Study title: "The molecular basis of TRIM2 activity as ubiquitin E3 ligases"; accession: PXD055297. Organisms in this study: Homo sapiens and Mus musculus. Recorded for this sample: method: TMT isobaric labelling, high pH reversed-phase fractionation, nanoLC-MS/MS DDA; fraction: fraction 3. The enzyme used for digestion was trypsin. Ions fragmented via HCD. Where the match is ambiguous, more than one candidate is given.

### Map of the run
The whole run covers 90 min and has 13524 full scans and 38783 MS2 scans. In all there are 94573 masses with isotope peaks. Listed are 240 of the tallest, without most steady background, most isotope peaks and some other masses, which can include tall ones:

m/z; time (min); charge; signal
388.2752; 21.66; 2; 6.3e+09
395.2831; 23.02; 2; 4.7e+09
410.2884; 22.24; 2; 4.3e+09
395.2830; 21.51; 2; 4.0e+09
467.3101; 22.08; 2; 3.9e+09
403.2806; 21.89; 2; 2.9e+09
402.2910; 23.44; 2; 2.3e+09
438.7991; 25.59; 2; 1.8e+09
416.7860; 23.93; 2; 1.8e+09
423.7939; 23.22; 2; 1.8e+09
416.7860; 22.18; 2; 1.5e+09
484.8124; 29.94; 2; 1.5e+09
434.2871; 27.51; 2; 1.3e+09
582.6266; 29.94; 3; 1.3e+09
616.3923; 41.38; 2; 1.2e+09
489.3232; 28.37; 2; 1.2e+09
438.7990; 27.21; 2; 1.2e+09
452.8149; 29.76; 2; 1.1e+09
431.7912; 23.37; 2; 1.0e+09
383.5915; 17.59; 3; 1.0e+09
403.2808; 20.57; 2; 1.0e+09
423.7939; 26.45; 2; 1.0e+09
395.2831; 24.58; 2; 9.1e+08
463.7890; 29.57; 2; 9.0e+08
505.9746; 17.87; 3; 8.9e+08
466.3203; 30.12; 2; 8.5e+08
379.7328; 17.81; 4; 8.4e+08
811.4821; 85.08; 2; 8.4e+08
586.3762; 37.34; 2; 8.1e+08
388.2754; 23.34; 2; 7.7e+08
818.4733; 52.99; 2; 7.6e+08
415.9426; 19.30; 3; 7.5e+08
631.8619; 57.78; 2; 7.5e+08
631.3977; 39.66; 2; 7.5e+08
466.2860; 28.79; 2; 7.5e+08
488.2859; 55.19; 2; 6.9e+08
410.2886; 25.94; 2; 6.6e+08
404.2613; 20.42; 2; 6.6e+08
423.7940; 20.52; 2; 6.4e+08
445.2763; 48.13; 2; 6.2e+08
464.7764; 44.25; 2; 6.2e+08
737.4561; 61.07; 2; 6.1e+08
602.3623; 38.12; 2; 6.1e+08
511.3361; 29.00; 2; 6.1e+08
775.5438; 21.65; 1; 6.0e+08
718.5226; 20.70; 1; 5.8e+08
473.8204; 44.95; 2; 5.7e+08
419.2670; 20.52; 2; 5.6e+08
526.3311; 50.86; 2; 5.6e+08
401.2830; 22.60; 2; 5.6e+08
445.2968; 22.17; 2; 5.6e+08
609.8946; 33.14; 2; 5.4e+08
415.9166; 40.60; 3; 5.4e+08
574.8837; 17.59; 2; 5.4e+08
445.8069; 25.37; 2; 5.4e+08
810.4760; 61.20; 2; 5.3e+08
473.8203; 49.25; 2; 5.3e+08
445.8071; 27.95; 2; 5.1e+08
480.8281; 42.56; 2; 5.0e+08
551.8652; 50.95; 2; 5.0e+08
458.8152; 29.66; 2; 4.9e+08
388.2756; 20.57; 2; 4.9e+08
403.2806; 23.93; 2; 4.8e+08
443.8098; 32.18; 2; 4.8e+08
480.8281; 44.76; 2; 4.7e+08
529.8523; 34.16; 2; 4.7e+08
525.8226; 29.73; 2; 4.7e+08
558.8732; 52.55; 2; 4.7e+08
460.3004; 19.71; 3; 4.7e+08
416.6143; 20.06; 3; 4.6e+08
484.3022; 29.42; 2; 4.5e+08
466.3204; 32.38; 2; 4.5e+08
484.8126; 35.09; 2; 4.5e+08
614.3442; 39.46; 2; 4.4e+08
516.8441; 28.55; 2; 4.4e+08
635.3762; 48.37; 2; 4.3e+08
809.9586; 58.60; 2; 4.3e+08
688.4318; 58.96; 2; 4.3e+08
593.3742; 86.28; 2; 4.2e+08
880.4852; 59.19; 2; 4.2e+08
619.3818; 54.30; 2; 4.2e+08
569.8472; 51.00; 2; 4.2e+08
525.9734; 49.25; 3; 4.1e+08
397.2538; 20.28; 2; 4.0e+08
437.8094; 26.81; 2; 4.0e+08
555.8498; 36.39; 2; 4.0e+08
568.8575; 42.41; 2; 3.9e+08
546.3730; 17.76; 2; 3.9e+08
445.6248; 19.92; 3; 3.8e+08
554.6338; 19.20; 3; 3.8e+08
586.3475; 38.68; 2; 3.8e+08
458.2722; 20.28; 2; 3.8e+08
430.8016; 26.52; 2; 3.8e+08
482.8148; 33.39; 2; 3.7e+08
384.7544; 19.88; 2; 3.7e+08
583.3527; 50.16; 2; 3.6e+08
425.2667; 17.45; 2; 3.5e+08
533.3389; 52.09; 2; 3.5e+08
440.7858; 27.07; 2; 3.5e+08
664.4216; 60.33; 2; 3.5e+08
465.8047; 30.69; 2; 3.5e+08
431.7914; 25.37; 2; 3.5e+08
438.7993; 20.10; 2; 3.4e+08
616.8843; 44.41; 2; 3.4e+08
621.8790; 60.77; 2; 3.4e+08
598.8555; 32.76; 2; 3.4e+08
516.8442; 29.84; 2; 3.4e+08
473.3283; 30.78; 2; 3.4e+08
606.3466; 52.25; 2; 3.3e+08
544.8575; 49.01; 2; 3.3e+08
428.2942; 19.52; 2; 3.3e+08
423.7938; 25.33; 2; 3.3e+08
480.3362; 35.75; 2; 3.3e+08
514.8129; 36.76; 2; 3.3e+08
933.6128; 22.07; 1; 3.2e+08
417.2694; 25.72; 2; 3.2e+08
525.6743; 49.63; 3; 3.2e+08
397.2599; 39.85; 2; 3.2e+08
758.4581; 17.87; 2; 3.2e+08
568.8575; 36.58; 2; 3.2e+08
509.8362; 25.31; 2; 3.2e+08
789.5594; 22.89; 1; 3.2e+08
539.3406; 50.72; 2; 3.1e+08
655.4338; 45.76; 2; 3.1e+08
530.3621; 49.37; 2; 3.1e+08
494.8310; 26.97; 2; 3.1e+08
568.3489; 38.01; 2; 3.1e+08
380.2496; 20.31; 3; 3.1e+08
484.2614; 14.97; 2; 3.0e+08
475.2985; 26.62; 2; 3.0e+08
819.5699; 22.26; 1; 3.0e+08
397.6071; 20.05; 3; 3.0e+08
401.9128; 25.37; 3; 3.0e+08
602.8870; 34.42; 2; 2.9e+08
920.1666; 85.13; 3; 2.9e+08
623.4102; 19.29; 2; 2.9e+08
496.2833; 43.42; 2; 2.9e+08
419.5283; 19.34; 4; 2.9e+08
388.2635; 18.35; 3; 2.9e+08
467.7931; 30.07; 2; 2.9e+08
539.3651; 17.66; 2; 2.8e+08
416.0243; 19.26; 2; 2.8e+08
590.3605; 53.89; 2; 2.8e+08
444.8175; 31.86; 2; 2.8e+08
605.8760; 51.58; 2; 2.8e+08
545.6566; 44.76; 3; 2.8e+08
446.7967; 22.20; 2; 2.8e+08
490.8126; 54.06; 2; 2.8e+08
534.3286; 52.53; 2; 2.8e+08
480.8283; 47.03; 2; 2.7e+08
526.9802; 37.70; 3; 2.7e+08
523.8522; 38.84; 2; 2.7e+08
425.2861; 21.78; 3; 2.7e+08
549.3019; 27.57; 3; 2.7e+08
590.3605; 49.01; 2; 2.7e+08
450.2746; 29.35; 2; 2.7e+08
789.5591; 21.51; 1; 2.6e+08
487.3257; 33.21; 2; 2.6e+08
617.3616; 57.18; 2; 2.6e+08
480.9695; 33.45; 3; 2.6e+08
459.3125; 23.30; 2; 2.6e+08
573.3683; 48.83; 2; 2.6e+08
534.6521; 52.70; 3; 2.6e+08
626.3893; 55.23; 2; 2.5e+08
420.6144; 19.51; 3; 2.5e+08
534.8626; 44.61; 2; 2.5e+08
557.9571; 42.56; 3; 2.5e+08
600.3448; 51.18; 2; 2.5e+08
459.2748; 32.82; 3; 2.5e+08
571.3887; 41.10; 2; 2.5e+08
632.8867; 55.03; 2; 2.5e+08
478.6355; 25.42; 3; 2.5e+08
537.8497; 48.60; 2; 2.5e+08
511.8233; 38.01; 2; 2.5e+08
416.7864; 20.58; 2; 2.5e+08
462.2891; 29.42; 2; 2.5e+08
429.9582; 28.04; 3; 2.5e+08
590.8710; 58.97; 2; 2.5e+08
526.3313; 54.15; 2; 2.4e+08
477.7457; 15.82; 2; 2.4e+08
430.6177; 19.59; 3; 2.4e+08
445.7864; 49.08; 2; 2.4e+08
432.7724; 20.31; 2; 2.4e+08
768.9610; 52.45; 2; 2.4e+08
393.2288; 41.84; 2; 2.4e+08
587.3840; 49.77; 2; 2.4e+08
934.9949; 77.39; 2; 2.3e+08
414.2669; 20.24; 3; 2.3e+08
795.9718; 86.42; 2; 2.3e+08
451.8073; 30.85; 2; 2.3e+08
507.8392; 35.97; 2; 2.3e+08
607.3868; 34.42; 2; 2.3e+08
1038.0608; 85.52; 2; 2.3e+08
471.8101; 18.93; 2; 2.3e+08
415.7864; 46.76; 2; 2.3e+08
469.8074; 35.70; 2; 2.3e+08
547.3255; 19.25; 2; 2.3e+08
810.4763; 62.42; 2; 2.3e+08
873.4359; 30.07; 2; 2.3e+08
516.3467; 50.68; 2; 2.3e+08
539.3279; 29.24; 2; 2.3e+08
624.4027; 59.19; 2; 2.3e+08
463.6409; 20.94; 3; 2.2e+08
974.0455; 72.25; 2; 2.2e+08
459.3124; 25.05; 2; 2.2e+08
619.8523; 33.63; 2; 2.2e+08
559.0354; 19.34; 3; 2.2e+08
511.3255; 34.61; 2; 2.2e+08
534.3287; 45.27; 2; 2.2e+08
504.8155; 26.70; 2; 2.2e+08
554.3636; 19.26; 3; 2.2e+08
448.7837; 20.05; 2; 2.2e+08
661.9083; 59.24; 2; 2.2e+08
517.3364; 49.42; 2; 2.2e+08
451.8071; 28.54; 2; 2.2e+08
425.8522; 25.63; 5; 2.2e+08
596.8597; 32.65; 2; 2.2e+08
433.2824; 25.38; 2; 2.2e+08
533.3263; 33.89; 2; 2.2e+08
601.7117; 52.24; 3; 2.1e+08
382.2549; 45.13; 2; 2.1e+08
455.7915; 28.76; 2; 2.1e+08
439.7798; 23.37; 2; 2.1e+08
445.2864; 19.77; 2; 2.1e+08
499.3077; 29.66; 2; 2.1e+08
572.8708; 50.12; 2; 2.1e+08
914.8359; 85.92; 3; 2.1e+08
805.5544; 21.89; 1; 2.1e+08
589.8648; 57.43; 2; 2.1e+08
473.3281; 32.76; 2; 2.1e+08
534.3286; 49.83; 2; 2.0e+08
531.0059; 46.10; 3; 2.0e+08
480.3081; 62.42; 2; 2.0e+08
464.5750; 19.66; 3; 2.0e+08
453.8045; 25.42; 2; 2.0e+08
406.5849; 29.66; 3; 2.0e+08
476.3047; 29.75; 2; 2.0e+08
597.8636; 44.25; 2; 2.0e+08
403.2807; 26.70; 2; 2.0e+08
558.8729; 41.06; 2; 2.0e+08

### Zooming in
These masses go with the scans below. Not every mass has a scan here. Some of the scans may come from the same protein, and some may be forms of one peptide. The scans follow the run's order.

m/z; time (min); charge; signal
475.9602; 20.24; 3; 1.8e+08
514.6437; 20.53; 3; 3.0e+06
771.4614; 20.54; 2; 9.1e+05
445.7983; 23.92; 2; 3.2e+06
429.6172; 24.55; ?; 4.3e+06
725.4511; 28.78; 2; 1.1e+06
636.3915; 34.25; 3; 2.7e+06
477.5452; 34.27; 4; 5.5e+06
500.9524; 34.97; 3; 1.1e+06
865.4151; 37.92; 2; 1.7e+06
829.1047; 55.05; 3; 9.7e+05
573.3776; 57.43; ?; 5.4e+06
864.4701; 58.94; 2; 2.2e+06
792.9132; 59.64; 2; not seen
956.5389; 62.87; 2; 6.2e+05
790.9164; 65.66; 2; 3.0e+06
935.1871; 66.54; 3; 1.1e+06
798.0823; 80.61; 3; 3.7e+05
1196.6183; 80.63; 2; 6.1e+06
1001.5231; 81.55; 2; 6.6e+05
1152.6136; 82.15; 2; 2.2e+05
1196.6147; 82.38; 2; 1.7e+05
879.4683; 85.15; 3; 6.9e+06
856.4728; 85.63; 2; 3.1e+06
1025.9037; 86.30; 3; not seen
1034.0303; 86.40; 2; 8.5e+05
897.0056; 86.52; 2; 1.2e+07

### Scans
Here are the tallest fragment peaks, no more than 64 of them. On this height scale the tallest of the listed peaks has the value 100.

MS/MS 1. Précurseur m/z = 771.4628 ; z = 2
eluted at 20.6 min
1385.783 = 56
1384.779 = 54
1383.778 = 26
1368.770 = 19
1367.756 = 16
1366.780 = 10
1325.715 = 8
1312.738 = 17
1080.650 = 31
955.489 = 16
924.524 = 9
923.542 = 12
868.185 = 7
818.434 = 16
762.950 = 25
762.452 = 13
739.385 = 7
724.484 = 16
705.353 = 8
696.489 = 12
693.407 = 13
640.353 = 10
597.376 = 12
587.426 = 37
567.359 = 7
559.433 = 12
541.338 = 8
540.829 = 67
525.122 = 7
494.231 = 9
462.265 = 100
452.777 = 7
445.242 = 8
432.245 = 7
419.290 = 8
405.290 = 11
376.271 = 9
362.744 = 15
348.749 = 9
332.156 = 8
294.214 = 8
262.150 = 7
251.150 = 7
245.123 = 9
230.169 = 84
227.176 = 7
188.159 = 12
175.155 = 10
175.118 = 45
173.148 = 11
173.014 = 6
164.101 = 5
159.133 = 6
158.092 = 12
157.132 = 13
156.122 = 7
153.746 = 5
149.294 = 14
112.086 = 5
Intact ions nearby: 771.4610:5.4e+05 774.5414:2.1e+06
Peak annotations: y1 (175.118); y2 (262.150); y4 (462.265); y6 (705.353); y7 (818.434); y8 (955.489); b1 (587.426); b2 (724.484); b5 (1080.650); b5²⁺ (540.829); b6²⁺ (597.376); y1-NH3 (158.092); y2-NH3 (245.123); y3-NH3 (332.156); y4-NH3 (445.242); a1 (559.433); a2 (696.489); precursor-H2O²⁺ (762.452); precursor-NH3²⁺ (762.950); int(HL) (251.150); int(HLQD) (494.231); Imm-R-NH3 (112.086); tag ion (230.169)
Putative peptide: [TMT6plex]-K[TMT6plex]HLQDLSSR - 99%
Source protein: Alpha-2-macroglobulin receptor-associated protein (Lrpap1, P55302)

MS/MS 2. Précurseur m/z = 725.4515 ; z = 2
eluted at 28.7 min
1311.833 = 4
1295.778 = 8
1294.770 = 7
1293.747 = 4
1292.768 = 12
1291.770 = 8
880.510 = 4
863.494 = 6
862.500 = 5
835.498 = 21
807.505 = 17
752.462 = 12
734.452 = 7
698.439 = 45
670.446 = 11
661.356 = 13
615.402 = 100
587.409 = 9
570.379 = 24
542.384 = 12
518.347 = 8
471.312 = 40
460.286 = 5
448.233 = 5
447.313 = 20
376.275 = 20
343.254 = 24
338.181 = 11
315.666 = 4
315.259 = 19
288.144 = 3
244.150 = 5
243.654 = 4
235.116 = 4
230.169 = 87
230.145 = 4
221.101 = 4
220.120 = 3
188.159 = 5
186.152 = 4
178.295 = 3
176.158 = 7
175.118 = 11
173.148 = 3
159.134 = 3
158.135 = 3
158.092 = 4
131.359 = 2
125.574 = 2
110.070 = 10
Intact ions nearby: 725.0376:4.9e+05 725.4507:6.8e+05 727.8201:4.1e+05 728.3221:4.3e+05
Peak annotations: y1 (376.275); y2 (447.313); y3 (518.347); y4 (615.402); y5 (752.462); b1 (343.254); b2 (471.312); b3 (570.379); b4 (698.439); b5 (835.498); y6-NH3 (863.494); a1 (315.259); a3 (542.384); a4 (670.446); a5 (807.505); Imm-H (110.070); tag ion (230.169)
Putative peptide: [TMT6plex]-IQVQHPAAK[TMT6plex] - 99%
Source protein: T-complex protein 1 subunit gamma (Cct3, P80318)

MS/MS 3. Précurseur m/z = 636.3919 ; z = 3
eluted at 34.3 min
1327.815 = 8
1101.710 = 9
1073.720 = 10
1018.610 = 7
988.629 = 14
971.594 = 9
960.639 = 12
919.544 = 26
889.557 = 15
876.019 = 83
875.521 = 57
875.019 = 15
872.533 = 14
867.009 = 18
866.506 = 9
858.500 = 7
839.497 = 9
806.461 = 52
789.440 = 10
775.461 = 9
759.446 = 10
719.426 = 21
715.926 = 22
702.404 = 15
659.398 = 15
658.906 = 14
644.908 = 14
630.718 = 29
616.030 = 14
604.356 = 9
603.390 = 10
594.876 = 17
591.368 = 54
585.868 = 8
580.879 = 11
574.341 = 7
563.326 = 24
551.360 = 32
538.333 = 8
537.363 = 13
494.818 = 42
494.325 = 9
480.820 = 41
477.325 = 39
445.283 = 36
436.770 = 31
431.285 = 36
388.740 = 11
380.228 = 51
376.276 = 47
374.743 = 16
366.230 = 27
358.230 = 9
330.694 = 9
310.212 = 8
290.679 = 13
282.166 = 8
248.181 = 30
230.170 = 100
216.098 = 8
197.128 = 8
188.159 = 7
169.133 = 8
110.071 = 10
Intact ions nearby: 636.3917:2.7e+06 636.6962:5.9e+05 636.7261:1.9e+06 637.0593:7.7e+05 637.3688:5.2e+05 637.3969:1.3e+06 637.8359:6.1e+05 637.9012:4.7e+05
Peak annotations: y1 (376.276); y2 (477.325); y3 (591.368); y4 (719.426); y5 (806.461); y6 (919.544); y7 (1018.610); y10 (1327.815); b3²⁺ (290.679); b5²⁺ (388.740); b6 (889.557); b6²⁺ (445.283); b7 (988.629); b7²⁺ (494.818); b8 (1101.710); b8²⁺ (551.360); b9²⁺ (594.876); b10²⁺ (658.906); b11²⁺ (715.926); y3-NH3 (574.341); y4-NH3 (702.404); y5-NH3 (789.440); b3-NH3 (563.326); b3-NH3²⁺ (282.166); b4-H2O (659.398); b4-NH3²⁺ (330.694); b5-NH3 (759.446); b5-NH3²⁺ (380.228); b6-NH3 (872.533); b6-NH3²⁺ (436.770); b7-NH3 (971.594); b9-H2O²⁺ (585.868); a7 (960.639); a8 (1073.720); precursor-NH3³⁺ (630.718); int(PV-CO) (169.133); int(PV) (197.128); int(SQ) (216.098); int(PVL) (310.212); Imm-H (110.071); tag ion (230.170)
Putative peptide: [TMT6plex]-GHRPVLVLSQNTK[TMT6plex] - 99%
Source protein: T-complex protein 1 subunit gamma (Cct3, P80318)

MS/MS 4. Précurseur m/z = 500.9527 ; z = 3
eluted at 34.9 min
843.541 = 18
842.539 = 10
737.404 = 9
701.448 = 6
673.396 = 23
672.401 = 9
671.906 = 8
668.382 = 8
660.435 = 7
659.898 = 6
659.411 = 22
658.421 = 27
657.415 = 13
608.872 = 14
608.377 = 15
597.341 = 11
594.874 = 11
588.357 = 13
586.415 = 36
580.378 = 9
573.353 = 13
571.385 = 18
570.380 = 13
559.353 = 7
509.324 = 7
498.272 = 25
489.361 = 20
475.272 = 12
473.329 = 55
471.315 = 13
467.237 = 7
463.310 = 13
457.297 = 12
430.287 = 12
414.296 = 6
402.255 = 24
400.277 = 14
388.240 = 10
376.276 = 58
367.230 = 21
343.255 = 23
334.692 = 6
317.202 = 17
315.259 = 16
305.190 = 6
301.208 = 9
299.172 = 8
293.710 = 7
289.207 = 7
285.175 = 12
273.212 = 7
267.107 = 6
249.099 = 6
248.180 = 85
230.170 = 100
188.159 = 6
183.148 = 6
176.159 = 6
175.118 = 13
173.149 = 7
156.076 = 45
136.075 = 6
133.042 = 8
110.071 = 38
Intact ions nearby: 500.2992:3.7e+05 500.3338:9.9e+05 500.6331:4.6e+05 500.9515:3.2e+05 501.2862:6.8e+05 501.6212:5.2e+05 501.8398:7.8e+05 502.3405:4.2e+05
Peak annotations: y1 (376.276); y2 (489.361); y3 (586.415); y3²⁺ (293.710); b1 (367.230); b2 (498.272); b3 (597.341); b3²⁺ (299.172); b4 (668.382); b4²⁺ (334.692); b5-H2O (737.404); Imm-H (110.071); Imm-C(cam) (133.042); tag ion (230.170)
Putative peptide: [TMT6plex]-HMVASC[Carbamidomethyl]PLK[TMT6plex] - 99%
Source protein: Protein lin-28 homolog A (Lin28a, Q8K3Y3)

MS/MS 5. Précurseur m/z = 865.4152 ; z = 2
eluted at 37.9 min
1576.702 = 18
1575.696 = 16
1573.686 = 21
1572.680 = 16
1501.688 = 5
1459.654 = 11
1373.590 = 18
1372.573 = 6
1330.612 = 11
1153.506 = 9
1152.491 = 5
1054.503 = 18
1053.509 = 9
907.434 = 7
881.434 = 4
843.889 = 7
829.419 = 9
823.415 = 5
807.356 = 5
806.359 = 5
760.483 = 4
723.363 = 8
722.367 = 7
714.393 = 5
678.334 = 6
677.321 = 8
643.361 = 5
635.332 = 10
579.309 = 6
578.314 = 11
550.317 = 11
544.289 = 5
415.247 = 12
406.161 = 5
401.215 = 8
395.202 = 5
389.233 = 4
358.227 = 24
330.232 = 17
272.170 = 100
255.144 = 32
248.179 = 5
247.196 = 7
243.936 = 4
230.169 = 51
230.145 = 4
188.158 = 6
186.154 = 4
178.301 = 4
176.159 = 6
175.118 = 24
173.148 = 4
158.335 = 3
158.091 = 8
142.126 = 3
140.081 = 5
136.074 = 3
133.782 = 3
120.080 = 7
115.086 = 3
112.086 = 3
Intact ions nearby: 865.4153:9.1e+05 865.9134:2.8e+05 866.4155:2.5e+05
Peak annotations: y1 (175.118); y2 (272.170); y3 (401.215); y5 (677.321); y6 (806.359); b1 (358.227); b2 (415.247); b3 (578.314); b4 (635.332); b5 (722.367); b6 (823.415); b8 (1053.509); y1-NH3 (158.091); y2-NH3 (255.144); b7-NH3 (907.434); a1 (330.232); a3 (550.317); int(EFE) (406.161); Imm-R-NH3 (112.086); Imm-F (120.080); Imm-Y (136.074); tag ion (230.169); y6 iso1 (807.356)
Putative peptide: [TMT6plex]-QGYGSTTEFEEPR - 99%
Source protein: Alpha-2-macroglobulin receptor-associated protein (Lrpap1, P55302)

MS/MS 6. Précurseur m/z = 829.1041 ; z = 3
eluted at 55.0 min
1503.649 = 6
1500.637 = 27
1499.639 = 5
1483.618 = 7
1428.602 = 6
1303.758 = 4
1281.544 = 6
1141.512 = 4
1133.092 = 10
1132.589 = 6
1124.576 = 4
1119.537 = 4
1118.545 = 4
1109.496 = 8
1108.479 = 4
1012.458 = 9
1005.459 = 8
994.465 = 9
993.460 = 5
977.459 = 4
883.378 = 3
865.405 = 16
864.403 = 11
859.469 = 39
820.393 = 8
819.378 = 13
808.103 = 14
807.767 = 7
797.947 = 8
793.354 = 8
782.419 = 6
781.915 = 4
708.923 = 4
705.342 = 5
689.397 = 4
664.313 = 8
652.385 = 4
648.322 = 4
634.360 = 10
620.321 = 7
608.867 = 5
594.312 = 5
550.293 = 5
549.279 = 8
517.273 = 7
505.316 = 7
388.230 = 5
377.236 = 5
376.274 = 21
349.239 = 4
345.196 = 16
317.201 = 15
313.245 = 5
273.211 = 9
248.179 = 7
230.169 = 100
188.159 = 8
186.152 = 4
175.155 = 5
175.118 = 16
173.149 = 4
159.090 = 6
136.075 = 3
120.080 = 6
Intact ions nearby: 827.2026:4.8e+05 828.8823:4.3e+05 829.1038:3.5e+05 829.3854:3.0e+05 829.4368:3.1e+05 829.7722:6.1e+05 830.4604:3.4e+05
Peak annotations: y1 (376.274); y2 (505.316); y3 (634.360); y5 (859.469); y6²⁺ (608.867); y7 (1303.758); y7²⁺ (652.385); y8²⁺ (708.923); b1 (345.196); b6 (883.378); b5-CH4SO (705.342); b6-CH4SO (819.378); b7-CH4SO (1005.459); b8-CH4SO (1118.545); a1 (317.201); precursor-CH4SO³⁺ (807.767); Imm-Y (136.075); Imm-W (159.090); tag ion (230.169); precursor-CH4SO³⁺ iso1 (808.103)
Putative peptide: [TMT6plex]-DM[Oxidation]GYGNWISK[TMT6plex]PQEEK[TMT6plex] - 99%
Source protein: Double-stranded RNA-specific adenosine deaminase (Adar, Q99MU3)

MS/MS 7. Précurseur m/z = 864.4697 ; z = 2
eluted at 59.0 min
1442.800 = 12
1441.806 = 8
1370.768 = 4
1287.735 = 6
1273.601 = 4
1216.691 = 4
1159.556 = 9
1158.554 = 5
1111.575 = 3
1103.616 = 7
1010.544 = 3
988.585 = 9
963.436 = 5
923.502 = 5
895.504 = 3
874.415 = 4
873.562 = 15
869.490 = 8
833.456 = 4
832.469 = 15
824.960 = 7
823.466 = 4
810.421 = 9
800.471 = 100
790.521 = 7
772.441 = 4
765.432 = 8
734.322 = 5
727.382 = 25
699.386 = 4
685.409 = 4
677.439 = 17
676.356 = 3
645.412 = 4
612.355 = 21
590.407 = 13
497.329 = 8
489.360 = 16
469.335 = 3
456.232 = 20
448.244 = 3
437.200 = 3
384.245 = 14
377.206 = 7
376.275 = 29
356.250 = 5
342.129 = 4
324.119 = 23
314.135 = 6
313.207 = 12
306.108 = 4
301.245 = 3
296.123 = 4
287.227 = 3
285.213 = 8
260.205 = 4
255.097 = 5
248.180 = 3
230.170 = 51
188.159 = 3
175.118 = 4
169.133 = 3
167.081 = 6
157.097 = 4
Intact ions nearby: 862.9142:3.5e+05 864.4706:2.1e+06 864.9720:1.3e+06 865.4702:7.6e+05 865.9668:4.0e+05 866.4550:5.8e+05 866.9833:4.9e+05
Peak annotations: y1 (376.275); y2 (489.360); y3 (590.407); y4 (677.439); y5 (790.521); b1 (377.206); b2 (448.244); b4 (676.356); y6-CH4SO (873.562); y7-CH4SO (988.585); y8-CH4SO (1103.616); y9-CH4SO (1216.691); y10-CH4SO (1287.735); b2-CH4SO (384.245); b3-CH4SO (497.329); b4-CH4SO (612.355); b5-CH4SO (727.382); b6-CH4SO (874.415); precursor-CH4SO²⁺ (832.469); tag ion (230.170)
Putative peptide: [TMT6plex]-M[Oxidation]ALDDM[Oxidation]ISTLK[TMT6plex] - 99%
Source protein: T-complex protein 1 subunit gamma (Cct3, P80318)

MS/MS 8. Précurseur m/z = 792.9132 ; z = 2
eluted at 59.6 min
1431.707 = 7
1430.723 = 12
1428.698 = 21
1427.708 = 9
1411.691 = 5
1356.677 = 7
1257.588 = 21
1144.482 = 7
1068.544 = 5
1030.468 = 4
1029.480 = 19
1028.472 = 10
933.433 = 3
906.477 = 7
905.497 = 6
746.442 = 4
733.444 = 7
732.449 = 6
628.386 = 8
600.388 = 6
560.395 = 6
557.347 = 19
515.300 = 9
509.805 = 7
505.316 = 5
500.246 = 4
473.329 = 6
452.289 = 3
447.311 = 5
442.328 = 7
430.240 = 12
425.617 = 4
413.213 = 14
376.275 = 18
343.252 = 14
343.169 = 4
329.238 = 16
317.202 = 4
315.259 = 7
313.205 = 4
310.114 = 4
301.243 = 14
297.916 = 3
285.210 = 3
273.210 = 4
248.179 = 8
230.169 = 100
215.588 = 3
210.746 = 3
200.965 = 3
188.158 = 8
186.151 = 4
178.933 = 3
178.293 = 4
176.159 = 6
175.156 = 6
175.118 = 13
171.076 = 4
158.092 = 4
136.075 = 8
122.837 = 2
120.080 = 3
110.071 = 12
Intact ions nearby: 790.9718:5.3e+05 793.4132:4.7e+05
Peak annotations: y1 (175.118); y4 (430.240); y9 (1028.472); b1 (329.238); b2 (442.328); b3 (557.347); b4 (628.386); b6 (905.497); b7 (1068.544); y1-NH3 (158.092); y4-NH3 (413.213); y5-NH3 (500.246); a1 (301.243); a4 (600.388); Imm-Y (136.075); tag ion (230.169)
Putative peptide: [TMT6plex]-VLDASW[Trp->Kynurenin]YSPGTR - 85% / anything else - 15%
Source protein: Thiosulfate sulfurtransferase (Tst, P52196)

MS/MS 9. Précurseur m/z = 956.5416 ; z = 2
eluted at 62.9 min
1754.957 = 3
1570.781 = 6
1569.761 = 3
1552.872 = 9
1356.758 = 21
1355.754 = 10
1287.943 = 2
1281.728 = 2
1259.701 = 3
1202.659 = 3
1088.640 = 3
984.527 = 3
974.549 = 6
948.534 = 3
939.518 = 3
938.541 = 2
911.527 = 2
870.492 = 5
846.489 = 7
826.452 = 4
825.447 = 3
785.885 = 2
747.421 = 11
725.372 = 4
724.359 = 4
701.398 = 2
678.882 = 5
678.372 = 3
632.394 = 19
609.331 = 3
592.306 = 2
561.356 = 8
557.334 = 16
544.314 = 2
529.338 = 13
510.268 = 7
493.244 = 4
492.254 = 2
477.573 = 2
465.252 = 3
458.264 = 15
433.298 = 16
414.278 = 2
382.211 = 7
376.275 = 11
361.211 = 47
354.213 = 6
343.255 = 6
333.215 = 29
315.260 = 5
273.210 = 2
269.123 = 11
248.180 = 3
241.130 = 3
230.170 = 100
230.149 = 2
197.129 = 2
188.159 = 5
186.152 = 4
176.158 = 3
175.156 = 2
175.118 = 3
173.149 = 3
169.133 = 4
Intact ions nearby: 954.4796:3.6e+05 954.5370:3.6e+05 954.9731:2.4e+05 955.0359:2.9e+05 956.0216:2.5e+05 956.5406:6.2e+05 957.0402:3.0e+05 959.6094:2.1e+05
Peak annotations: y1 (376.275); y2 (433.298); y3 (561.356); y4 (632.394); y5 (747.421); y6 (846.489); y7 (974.549); y8²⁺ (544.314); y11 (1355.754); b1 (361.211); b2 (458.264); b3 (557.334); b6 (825.447); b7 (938.541); a1 (333.215); a3 (529.338); int(PV-CO) (169.133); int(PV) (197.129); int(PGN) (269.123); int(PGNL) (382.211); int(PGNLQ) (510.268); tag ion (230.170)
Putative peptide: [TMT6plex]-MPVPGNLQVDAQGK[TMT6plex] - 99%
Source protein: Interferon alpha/beta receptor 1 (Ifnar1, P33896)

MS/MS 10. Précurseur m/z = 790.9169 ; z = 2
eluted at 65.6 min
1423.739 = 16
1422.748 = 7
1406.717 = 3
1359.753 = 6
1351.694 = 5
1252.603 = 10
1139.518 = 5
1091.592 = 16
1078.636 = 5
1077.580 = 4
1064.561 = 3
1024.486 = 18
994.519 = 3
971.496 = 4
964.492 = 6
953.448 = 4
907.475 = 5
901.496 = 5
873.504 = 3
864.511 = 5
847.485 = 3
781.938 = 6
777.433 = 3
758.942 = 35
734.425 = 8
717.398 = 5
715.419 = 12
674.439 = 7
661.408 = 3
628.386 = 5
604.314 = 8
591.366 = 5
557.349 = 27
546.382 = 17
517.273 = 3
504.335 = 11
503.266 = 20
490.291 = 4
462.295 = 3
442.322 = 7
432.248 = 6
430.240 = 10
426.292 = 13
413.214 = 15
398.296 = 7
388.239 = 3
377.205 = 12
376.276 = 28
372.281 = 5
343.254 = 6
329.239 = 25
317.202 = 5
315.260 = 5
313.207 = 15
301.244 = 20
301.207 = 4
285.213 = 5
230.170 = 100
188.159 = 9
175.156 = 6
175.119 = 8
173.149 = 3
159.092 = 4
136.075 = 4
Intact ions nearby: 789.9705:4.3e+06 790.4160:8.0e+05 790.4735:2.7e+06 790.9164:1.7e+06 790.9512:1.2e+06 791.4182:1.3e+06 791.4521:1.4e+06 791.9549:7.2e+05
Against scan 8, the neutral mass is about 3.99 Da lighter. Shared peaks include that scan's b1, b2, b3, b4, y1 and y4. Moved by the same mass: scan 8's b6 to 901.496, b7 to 1064.561, y9 to 1024.486.
Peak annotations: y1 (175.119); y4 (430.240); y5 (517.273); y8 (953.448); y9 (1024.486); y10 (1139.518); y11 (1252.603); b1 (329.239); b2 (442.322); b3 (557.349); b4 (628.386); b5 (715.419); b6 (901.496); b7 (1064.561); b11 (1406.717); y4-NH3 (413.214); a1 (301.244); a6 (873.504); Imm-Y (136.075); Imm-W (159.092); tag ion (230.170)
Putative peptide: [TMT6plex]-VLDASWYSPGTR - 99%
Source protein: Thiosulfate sulfurtransferase (Tst, P52196)

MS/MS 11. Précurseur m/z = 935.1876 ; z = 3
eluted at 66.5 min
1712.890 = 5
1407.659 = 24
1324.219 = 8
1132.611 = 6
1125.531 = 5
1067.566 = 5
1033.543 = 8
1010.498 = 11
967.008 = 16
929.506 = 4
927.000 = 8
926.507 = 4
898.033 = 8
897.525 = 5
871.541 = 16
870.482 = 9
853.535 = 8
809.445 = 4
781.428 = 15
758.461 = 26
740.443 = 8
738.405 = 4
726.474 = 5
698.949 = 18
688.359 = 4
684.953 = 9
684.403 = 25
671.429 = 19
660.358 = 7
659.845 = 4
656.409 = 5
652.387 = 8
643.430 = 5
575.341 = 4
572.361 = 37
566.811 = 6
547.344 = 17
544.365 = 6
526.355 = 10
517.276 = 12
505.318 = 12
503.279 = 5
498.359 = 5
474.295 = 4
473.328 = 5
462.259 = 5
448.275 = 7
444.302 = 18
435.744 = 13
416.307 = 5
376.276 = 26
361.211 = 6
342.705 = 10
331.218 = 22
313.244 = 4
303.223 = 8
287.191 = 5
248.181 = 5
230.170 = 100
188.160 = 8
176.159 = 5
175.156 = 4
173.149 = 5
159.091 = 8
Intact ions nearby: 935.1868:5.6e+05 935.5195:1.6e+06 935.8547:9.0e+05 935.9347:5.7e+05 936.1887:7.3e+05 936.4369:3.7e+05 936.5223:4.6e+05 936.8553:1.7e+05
Peak annotations: y1 (376.276); y2 (505.318); y3 (652.387); y4 (781.428); y6 (1010.498); y7 (1125.531); y10 (1407.659); y13²⁺ (967.008); b1 (331.218); b2 (444.302); b3 (572.361); b4 (671.429); b5 (758.461); b6 (871.541); b9²⁺ (698.949); b13²⁺ (897.525); b6-H2O (853.535); a1 (303.223); a2 (416.307); a3 (544.365); a4 (643.430); precursor-NH3³⁺ (929.506); int(PAK[TMT6plex]) (526.355); tag ion (230.170); b13²⁺ iso1 (898.033)
Putative peptide: [TMT6plex]-TLQVSLPAK[TMT6plex]PANDNDEFEK[TMT6plex] - 99%
Source protein: Tudor domain-containing protein 3 (Tdrd3, Q91W18)

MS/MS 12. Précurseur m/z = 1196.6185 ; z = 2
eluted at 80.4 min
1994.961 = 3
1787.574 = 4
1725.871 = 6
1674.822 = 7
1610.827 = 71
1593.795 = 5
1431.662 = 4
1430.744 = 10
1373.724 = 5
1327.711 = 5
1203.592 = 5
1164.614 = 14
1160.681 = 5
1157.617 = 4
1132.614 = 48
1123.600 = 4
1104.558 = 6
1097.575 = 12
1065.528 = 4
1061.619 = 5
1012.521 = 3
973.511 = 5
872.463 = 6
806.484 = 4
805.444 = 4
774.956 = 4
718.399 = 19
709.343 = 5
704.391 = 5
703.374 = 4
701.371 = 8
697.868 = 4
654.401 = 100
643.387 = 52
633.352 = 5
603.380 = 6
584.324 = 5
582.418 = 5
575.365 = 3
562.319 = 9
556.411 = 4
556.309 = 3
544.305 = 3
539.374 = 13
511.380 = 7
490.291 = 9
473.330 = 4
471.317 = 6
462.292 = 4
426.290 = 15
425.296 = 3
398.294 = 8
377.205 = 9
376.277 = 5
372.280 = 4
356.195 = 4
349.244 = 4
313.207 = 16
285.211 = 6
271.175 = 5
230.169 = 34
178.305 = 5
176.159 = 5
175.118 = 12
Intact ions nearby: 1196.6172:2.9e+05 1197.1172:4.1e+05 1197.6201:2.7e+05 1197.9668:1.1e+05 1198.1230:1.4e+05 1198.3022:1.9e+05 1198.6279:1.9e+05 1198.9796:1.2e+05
Peak annotations: y1 (175.118); y6 (643.387); y8 (872.463); y9 (973.511); y10 (1104.558); y11 (1203.592); y13 (1373.724); y14 (1430.744); y16 (1674.822); b1 (377.205); b2 (490.291); b3 (603.380); b4 (718.399); y2-NH3 (271.175); y16-CH4SO (1610.827); y17-CH4SO (1725.871); b2-CH4SO (426.290); b3-CH4SO (539.374); b4-CH4SO (654.401); a2 (462.292); precursor-CH4SO²⁺ (1164.614); int(GNAI) (356.195); tag ion (230.169)
Putative peptide: [TMT6plex]-M[Oxidation]LLDPM[Oxidation]GGIVMTNDGNAILR - 99%
Source protein: T-complex protein 1 subunit gamma (Cct3, P80318)

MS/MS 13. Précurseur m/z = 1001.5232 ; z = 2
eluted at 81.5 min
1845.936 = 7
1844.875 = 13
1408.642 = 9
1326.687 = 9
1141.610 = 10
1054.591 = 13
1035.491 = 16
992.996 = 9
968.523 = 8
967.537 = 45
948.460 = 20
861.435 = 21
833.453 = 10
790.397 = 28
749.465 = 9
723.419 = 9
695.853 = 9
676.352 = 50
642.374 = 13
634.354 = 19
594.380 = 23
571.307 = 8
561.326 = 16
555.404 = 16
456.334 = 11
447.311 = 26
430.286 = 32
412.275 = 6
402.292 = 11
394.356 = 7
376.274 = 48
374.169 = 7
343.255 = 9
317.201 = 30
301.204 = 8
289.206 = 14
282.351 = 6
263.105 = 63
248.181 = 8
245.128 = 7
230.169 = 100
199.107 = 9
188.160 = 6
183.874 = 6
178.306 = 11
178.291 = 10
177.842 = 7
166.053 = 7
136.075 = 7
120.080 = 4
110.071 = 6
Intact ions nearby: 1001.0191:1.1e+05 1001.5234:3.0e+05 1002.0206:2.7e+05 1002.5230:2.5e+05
Peak annotations: y1 (376.274); y2 (447.311); y3 (594.380); y4 (723.419); y6 (967.537); y7 (1054.591); y8 (1141.610); y8²⁺ (571.307); y10 (1326.687); b1 (317.201); b2 (430.286); b3 (561.326); b4 (676.352); b5 (790.397); b6 (861.435); b7 (948.460); b8 (1035.491); b11 (1408.642); b2-H2O (412.275); a1 (289.206); a2 (402.292); precursor-NH3²⁺ (992.996); int(PF) (245.128); int(PFE) (374.169); Imm-F (120.080); tag ion (230.169)
Putative peptide: [TMT6plex]-SLMDNASSPFEFAK[TMT6plex] - 99%
Source protein: Intraflagellar transport protein 56 (Ift56, Q8BS45)

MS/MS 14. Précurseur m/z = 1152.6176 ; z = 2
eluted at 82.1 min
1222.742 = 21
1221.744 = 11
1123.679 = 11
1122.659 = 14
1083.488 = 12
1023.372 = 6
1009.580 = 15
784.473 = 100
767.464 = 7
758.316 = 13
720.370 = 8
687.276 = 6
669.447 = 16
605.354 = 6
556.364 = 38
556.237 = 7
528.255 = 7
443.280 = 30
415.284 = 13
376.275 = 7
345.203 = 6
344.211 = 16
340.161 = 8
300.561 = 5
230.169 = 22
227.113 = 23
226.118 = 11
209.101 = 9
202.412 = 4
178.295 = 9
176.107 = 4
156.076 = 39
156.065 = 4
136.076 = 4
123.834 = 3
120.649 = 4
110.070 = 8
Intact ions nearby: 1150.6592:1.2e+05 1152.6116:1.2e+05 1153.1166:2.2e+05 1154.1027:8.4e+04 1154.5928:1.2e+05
Peak annotations: y1 (156.076); y2 (227.113); y5 (528.255); y12 (1083.488); b1 (344.211); b2 (443.280); b3 (556.364); b4 (669.447); b5 (784.473); b7 (1009.580); b8 (1122.659); b9 (1221.744); y2-H2O (209.101); a2 (415.284); int(PQ) (226.118); int(PGGGA) (340.161); Imm-H (110.070); tag ion (230.169)
Putative peptide: [TMT6plex]-NVLLDPQLVPGGGASEMAVAH - 99%
Source protein: T-complex protein 1 subunit gamma (Cct3, P80318)

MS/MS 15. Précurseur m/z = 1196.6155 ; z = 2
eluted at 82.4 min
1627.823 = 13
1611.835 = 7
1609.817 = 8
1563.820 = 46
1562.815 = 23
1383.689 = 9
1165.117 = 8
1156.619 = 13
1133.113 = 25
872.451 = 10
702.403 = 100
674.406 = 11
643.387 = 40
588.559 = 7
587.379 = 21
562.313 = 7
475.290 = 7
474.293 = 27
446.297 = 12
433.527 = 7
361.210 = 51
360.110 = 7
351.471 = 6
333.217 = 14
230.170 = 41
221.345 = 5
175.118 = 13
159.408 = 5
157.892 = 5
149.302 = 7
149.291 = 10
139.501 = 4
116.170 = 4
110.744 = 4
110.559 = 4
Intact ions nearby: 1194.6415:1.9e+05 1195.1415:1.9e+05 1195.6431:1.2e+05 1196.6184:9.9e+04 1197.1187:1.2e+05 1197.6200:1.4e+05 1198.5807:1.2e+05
The same precursor as scan 12, but 2 min later. A modification may sit on another residue here, which would move the fragments between the two sites. Recurring here: that scan's y1, y6 and y8.
Peak annotations: y1 (175.118); y6 (643.387); y8 (872.451); b1 (361.210); b2 (474.293); b3 (587.379); b4 (702.403); a1 (333.217); a2 (446.297); a4 (674.406); tag ion (230.170)
Putative peptide: [TMT6plex]-MLLDPM[Oxidation]GGIVM[Oxidation]TNDGNAILR - 90%
Source protein: T-complex protein 1 subunit gamma (Cct3, P80318)

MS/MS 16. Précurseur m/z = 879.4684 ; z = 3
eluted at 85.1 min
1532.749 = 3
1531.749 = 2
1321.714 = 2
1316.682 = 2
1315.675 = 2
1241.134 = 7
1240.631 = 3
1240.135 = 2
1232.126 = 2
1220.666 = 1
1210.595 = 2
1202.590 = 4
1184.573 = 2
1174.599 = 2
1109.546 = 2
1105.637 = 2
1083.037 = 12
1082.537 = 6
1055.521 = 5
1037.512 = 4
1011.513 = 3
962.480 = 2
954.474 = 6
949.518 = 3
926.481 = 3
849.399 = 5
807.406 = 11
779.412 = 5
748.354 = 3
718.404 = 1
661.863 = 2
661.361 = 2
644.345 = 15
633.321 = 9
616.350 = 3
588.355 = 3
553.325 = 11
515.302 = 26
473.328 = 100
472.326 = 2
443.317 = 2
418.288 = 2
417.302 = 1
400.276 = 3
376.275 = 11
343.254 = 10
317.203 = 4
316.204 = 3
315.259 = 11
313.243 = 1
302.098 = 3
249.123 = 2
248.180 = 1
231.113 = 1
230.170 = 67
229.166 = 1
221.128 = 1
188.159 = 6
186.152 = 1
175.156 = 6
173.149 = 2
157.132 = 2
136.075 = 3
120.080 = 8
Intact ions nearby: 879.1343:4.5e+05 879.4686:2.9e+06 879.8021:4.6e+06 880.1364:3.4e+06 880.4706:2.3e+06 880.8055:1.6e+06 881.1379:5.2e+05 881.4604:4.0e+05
Peak annotations: y1 (376.275); y2 (473.328); y3 (588.355); y5 (1105.637); y5²⁺ (553.325); y6 (1220.666); y7 (1321.714); y7²⁺ (661.361); b1 (343.254); b2 (400.276); b3 (515.302); b4 (644.345); b5 (807.406); b6 (954.474); b7 (1055.521); b8 (1202.590); b9 (1315.675); b11 (1531.749); b14²⁺ (1082.537); b7-H2O (1037.512); b8-H2O (1184.573); a1 (315.259); a4 (616.350); a5 (779.412); a6 (926.481); a8 (1174.599); int(FT-CO) (221.128); int(FT-H2O) (231.113); int(FT) (249.123); int(GDE) (302.098); int(DC[Carbamidomethyl]K[TMT6plex]) (633.321); int(DC[Carbamidomethyl]K[TMT6plex]D) (748.354); Imm-F (120.080); Imm-Y (136.075); tag ion (230.170); y7²⁺ iso1 (661.863); b14²⁺ iso1 (1083.037); b9 iso1 (1316.682); b11 iso1 (1532.749)
Putative peptide: [TMT6plex]-IGDEYFTFITDC[Carbamidomethyl]K[TMT6plex]DPK[TMT6plex] - 99%
Source protein: T-complex protein 1 subunit gamma (Cct3, P80318)

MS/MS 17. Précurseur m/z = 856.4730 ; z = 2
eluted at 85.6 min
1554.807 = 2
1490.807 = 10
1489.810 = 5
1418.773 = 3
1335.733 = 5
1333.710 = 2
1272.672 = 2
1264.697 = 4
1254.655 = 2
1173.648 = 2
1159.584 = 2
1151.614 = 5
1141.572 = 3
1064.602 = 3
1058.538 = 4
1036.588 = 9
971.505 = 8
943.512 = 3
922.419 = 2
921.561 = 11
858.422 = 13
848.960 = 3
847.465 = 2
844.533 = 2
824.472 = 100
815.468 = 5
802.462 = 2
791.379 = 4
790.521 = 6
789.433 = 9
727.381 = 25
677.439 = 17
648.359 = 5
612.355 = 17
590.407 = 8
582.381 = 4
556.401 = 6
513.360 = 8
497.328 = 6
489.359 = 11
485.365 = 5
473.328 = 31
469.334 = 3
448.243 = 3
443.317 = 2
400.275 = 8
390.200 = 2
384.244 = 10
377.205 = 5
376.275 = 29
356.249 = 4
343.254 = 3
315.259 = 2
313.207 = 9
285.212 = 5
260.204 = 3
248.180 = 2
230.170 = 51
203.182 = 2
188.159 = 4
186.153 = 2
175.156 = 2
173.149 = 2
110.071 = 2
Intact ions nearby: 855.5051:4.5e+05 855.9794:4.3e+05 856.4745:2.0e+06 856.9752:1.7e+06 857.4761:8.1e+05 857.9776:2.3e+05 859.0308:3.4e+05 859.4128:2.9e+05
Against scan 7, the neutral mass is about 15.99 Da lighter. The peaks in common include that scan's b1, b2, y1, y2, y3, y4 and y5.
Peak annotations: y1 (376.275); y2 (489.359); y3 (590.407); y4 (677.439); y5 (790.521); y6 (921.561); y7 (1036.588); y8 (1151.614); y9 (1264.697); y10 (1335.733); b1 (377.205); b2 (448.243); b5 (791.379); b6 (922.419); b2-CH4SO (384.244); b3-CH4SO (497.328); b4-CH4SO (612.355); b5-CH4SO (727.381); b6-CH4SO (858.422); b7-CH4SO (971.505); b8-CH4SO (1058.538); b9-CH4SO (1159.584); b10-CH4SO (1272.672); precursor-CH4SO²⁺ (824.472); precursor-H2O²⁺ (847.465); tag ion (230.170)
Putative peptide: [TMT6plex]-M[Oxidation]ALDDMISTLK[TMT6plex] - 99%
Source protein: T-complex protein 1 subunit gamma (Cct3, P80318)

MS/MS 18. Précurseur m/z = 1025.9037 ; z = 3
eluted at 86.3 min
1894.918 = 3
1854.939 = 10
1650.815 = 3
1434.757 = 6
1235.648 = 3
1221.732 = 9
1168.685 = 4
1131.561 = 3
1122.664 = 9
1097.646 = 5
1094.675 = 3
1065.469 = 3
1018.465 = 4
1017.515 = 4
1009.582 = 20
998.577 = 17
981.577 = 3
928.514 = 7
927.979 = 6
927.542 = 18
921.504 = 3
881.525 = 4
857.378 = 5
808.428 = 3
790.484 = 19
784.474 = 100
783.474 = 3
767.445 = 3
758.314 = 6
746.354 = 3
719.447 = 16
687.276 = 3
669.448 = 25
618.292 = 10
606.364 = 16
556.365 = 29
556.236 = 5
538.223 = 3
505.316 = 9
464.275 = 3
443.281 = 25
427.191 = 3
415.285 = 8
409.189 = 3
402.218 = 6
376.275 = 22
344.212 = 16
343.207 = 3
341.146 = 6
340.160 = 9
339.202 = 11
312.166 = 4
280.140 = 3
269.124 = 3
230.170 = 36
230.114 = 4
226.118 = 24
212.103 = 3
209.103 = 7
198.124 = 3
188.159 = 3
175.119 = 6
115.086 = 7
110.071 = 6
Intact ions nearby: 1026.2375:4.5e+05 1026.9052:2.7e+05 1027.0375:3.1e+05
Relative to scan 14, the neutral mass is about 771.47 Da heavier. Shared peaks include scan 14's b1, b2, b3, b4, b5, b7, b8 and b9. Moved by the same mass: scan 14's y1 to 927.542 (y6 here), y2 to 998.577 (y7 here), y12 to 1854.939 (y17 here).
Peak annotations: y1 (376.275); y2 (505.316); y3 (606.364); y4 (719.447); y5 (790.484); y6 (927.542); y6²⁺ (464.275); y7 (998.577); y8 (1097.646); y9 (1168.685); y17 (1854.939); y17²⁺ (927.979); b1 (344.212); b2 (443.281); b3 (556.365); b4 (669.448); b5 (784.474); b6 (881.525); b7 (1009.582); b8 (1122.664); b9 (1221.732); b5-NH3 (767.445); a2 (415.285); a8 (1094.675); int(PQ-CO) (198.124); int(AH) (209.103); int(PGG) (212.103); int(PQ) (226.118); int(PGGG) (269.124); int(AHA) (280.140); int(PQL) (339.202); int(PGGGA) (340.160); int(DPQ) (341.146); int(PGGGAS) (427.191); Imm-H (110.071); tag ion (230.170)
Putative peptide: [TMT6plex]-NVLLDPQLVPGGGASEMAVAHALTEK[TMT6plex] - 99%
Source protein: T-complex protein 1 subunit gamma (Cct3, P80318)

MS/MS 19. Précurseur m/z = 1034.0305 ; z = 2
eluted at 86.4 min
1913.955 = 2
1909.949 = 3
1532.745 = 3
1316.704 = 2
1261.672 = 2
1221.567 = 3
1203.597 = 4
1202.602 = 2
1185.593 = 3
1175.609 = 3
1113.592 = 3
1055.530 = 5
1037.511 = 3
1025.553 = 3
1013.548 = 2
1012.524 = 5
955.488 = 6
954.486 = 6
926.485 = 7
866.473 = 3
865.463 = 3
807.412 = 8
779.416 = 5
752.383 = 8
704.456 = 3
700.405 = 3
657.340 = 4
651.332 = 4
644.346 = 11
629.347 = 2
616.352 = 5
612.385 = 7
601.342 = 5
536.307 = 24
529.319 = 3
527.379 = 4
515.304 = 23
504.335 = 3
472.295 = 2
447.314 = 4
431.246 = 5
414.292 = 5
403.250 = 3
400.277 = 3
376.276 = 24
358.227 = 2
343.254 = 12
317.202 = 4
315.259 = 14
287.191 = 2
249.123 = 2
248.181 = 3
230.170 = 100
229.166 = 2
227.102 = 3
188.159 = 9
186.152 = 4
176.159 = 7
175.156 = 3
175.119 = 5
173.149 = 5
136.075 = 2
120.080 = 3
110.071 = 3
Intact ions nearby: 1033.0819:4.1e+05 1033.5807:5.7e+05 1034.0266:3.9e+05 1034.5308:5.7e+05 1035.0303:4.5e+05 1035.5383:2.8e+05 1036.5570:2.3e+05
Against scan 16, the neutral mass is about 569.34 Da lighter. The peaks in common include that scan's b2, b3, b4, b5, b6, b7, b8 and y1. Shifted by that mass: that scan's y5 to 536.307 (y2 here), y6 to 651.332 (y3 here), y7 to 752.383 (y4 here).
Peak annotations: y1 (376.276); y2 (536.307); y3 (651.332); y4 (752.383); y5 (865.463); y6 (1012.524); y7 (1113.592); b1 (343.254); b2 (400.277); b3 (515.304); b4 (644.346); b5 (807.412); b6 (954.486); b7 (1055.530); b8 (1202.602); b7-H2O (1037.511); a1 (315.259); a4 (616.352); a5 (779.416); a6 (926.485); Imm-F (120.080); Imm-Y (136.075); tag ion (230.170); b6 iso1 (955.488)
Putative peptide: [TMT6plex]-IGDEYFTFITDC[Carbamidomethyl]K[TMT6plex] - 99%
Source protein: T-complex protein 1 subunit gamma (Cct3, P80318)

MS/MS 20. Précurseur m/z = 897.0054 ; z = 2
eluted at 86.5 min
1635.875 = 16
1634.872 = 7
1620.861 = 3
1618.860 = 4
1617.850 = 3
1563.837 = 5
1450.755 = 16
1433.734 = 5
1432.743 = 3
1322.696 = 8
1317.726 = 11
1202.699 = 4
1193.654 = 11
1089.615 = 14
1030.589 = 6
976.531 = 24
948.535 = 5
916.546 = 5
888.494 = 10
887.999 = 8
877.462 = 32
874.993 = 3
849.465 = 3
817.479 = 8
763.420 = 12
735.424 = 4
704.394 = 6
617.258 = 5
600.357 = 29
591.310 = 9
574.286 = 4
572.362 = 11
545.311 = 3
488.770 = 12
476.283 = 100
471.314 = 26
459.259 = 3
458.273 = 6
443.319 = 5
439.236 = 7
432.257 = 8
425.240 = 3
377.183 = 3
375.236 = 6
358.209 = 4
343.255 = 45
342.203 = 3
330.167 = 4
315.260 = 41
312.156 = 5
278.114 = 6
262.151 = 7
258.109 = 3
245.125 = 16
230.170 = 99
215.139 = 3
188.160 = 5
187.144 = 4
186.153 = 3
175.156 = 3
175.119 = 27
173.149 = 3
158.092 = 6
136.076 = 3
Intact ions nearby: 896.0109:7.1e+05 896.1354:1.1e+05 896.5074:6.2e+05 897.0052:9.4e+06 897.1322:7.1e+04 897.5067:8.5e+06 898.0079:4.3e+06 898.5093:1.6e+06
Peak annotations: y1 (175.119); y2 (262.151); y3 (375.236); y4 (476.283); y5 (591.310); y6 (704.394); y7 (817.479); y8 (916.546); y9 (1030.589); y10 (1193.654); y11 (1322.696); y12 (1450.755); b1 (343.255); b2 (471.314); b3 (600.357); b4 (763.420); b5 (877.462); b6 (976.531); b7 (1089.615); b8 (1202.699); b9 (1317.726); y1-NH3 (158.092); y2-NH3 (245.125); y3-NH3 (358.209); y4-H2O (458.273); y4-NH3 (459.259); y5-NH3 (574.286); y12-H2O (1432.743); y12-NH3 (1433.734); a1 (315.260); a2 (443.319); a3 (572.362); a4 (735.424); a5 (849.465); a6 (948.535); precursor-H2O²⁺ (887.999); precursor-NH3²⁺ (888.494); int(TL-CO) (187.144); int(TL) (215.139); int(QE) (258.109); int(YN) (278.114); int(LDT-H2O) (312.156); int(LDT) (330.167); int(LLD) (342.203); int(YNV) (377.183); Imm-Y (136.076); tag ion (230.170)
Putative peptide: [TMT6plex]-IQEYNVLLDTLSR - 99%
Source protein: Alpha-2-macroglobulin receptor-associated protein (Lrpap1, P55302)

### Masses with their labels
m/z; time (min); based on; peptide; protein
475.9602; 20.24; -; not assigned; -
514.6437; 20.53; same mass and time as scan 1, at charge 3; [TMT6plex]-K[TMT6plex]HLQDLSSR; Lrpap1
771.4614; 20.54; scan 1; [TMT6plex]-K[TMT6plex]HLQDLSSR; Lrpap1
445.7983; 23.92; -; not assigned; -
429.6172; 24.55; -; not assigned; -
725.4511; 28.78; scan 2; [TMT6plex]-IQVQHPAAK[TMT6plex]; Cct3
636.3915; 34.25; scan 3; [TMT6plex]-GHRPVLVLSQNTK[TMT6plex]; Cct3
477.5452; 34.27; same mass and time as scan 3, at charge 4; [TMT6plex]-GHRPVLVLSQNTK[TMT6plex]; Cct3
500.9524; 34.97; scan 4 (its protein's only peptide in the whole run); [TMT6plex]-HMVASC[Carbamidomethyl]PLK[TMT6plex]; Lin28a (rests on one peptide)
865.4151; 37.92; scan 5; [TMT6plex]-QGYGSTTEFEEPR; Lrpap1
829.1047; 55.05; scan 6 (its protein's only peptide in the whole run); [TMT6plex]-DM[Oxidation]GYGNWISK[TMT6plex]PQEEK[TMT6plex]; Adar (rests on one peptide)
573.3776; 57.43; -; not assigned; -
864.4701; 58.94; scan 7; [TMT6plex]-M[Oxidation]ALDDM[Oxidation]ISTLK[TMT6plex]; Cct3
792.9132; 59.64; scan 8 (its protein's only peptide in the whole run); [TMT6plex]-VLDASW[Trp->Kynurenin]YSPGTR; Tst (rests on one peptide)
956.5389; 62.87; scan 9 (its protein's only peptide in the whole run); [TMT6plex]-MPVPGNLQVDAQGK[TMT6plex]; Ifnar1 (rests on one peptide)
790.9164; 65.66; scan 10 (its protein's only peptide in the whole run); [TMT6plex]-VLDASWYSPGTR; Tst (rests on one peptide)
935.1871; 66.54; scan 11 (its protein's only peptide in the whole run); [TMT6plex]-TLQVSLPAK[TMT6plex]PANDNDEFEK[TMT6plex]; Tdrd3 (rests on one peptide)
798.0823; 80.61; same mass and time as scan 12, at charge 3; [TMT6plex]-M[Oxidation]LLDPM[Oxidation]GGIVMTNDGNAILR; Cct3
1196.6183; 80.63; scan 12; [TMT6plex]-M[Oxidation]LLDPM[Oxidation]GGIVMTNDGNAILR; Cct3
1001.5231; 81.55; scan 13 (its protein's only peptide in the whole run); [TMT6plex]-SLMDNASSPFEFAK[TMT6plex]; Ift56 (rests on one peptide)
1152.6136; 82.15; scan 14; [TMT6plex]-NVLLDPQLVPGGGASEMAVAH; Cct3
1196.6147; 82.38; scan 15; [TMT6plex]-MLLDPM[Oxidation]GGIVM[Oxidation]TNDGNAILR; Cct3
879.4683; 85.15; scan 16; [TMT6plex]-IGDEYFTFITDC[Carbamidomethyl]K[TMT6plex]DPK[TMT6plex]; Cct3
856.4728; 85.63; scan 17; [TMT6plex]-M[Oxidation]ALDDMISTLK[TMT6plex]; Cct3
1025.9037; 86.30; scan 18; [TMT6plex]-NVLLDPQLVPGGGASEMAVAHALTEK[TMT6plex]; Cct3
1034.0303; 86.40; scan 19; [TMT6plex]-IGDEYFTFITDC[Carbamidomethyl]K[TMT6plex]; Cct3
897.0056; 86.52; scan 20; [TMT6plex]-IQEYNVLLDTLSR; Lrpap1

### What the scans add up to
- Scans 1, 5 and 20: 3 peptides of Alpha-2-macroglobulin receptor-associated protein (Lrpap1, P55302). These scans cover residues 186-198, 247-259 and 343-351 of its 360 residues.
- Scans 2, 3, 7, 12, 14, 15, 16, 17, 18 and 19: 8 peptides of T-complex protein 1 subunit gamma (Cct3, P80318). These scans cover residues 3-15, 49-68, 70-78, 128-138, 355-370 and 400-425 of its 545 residues.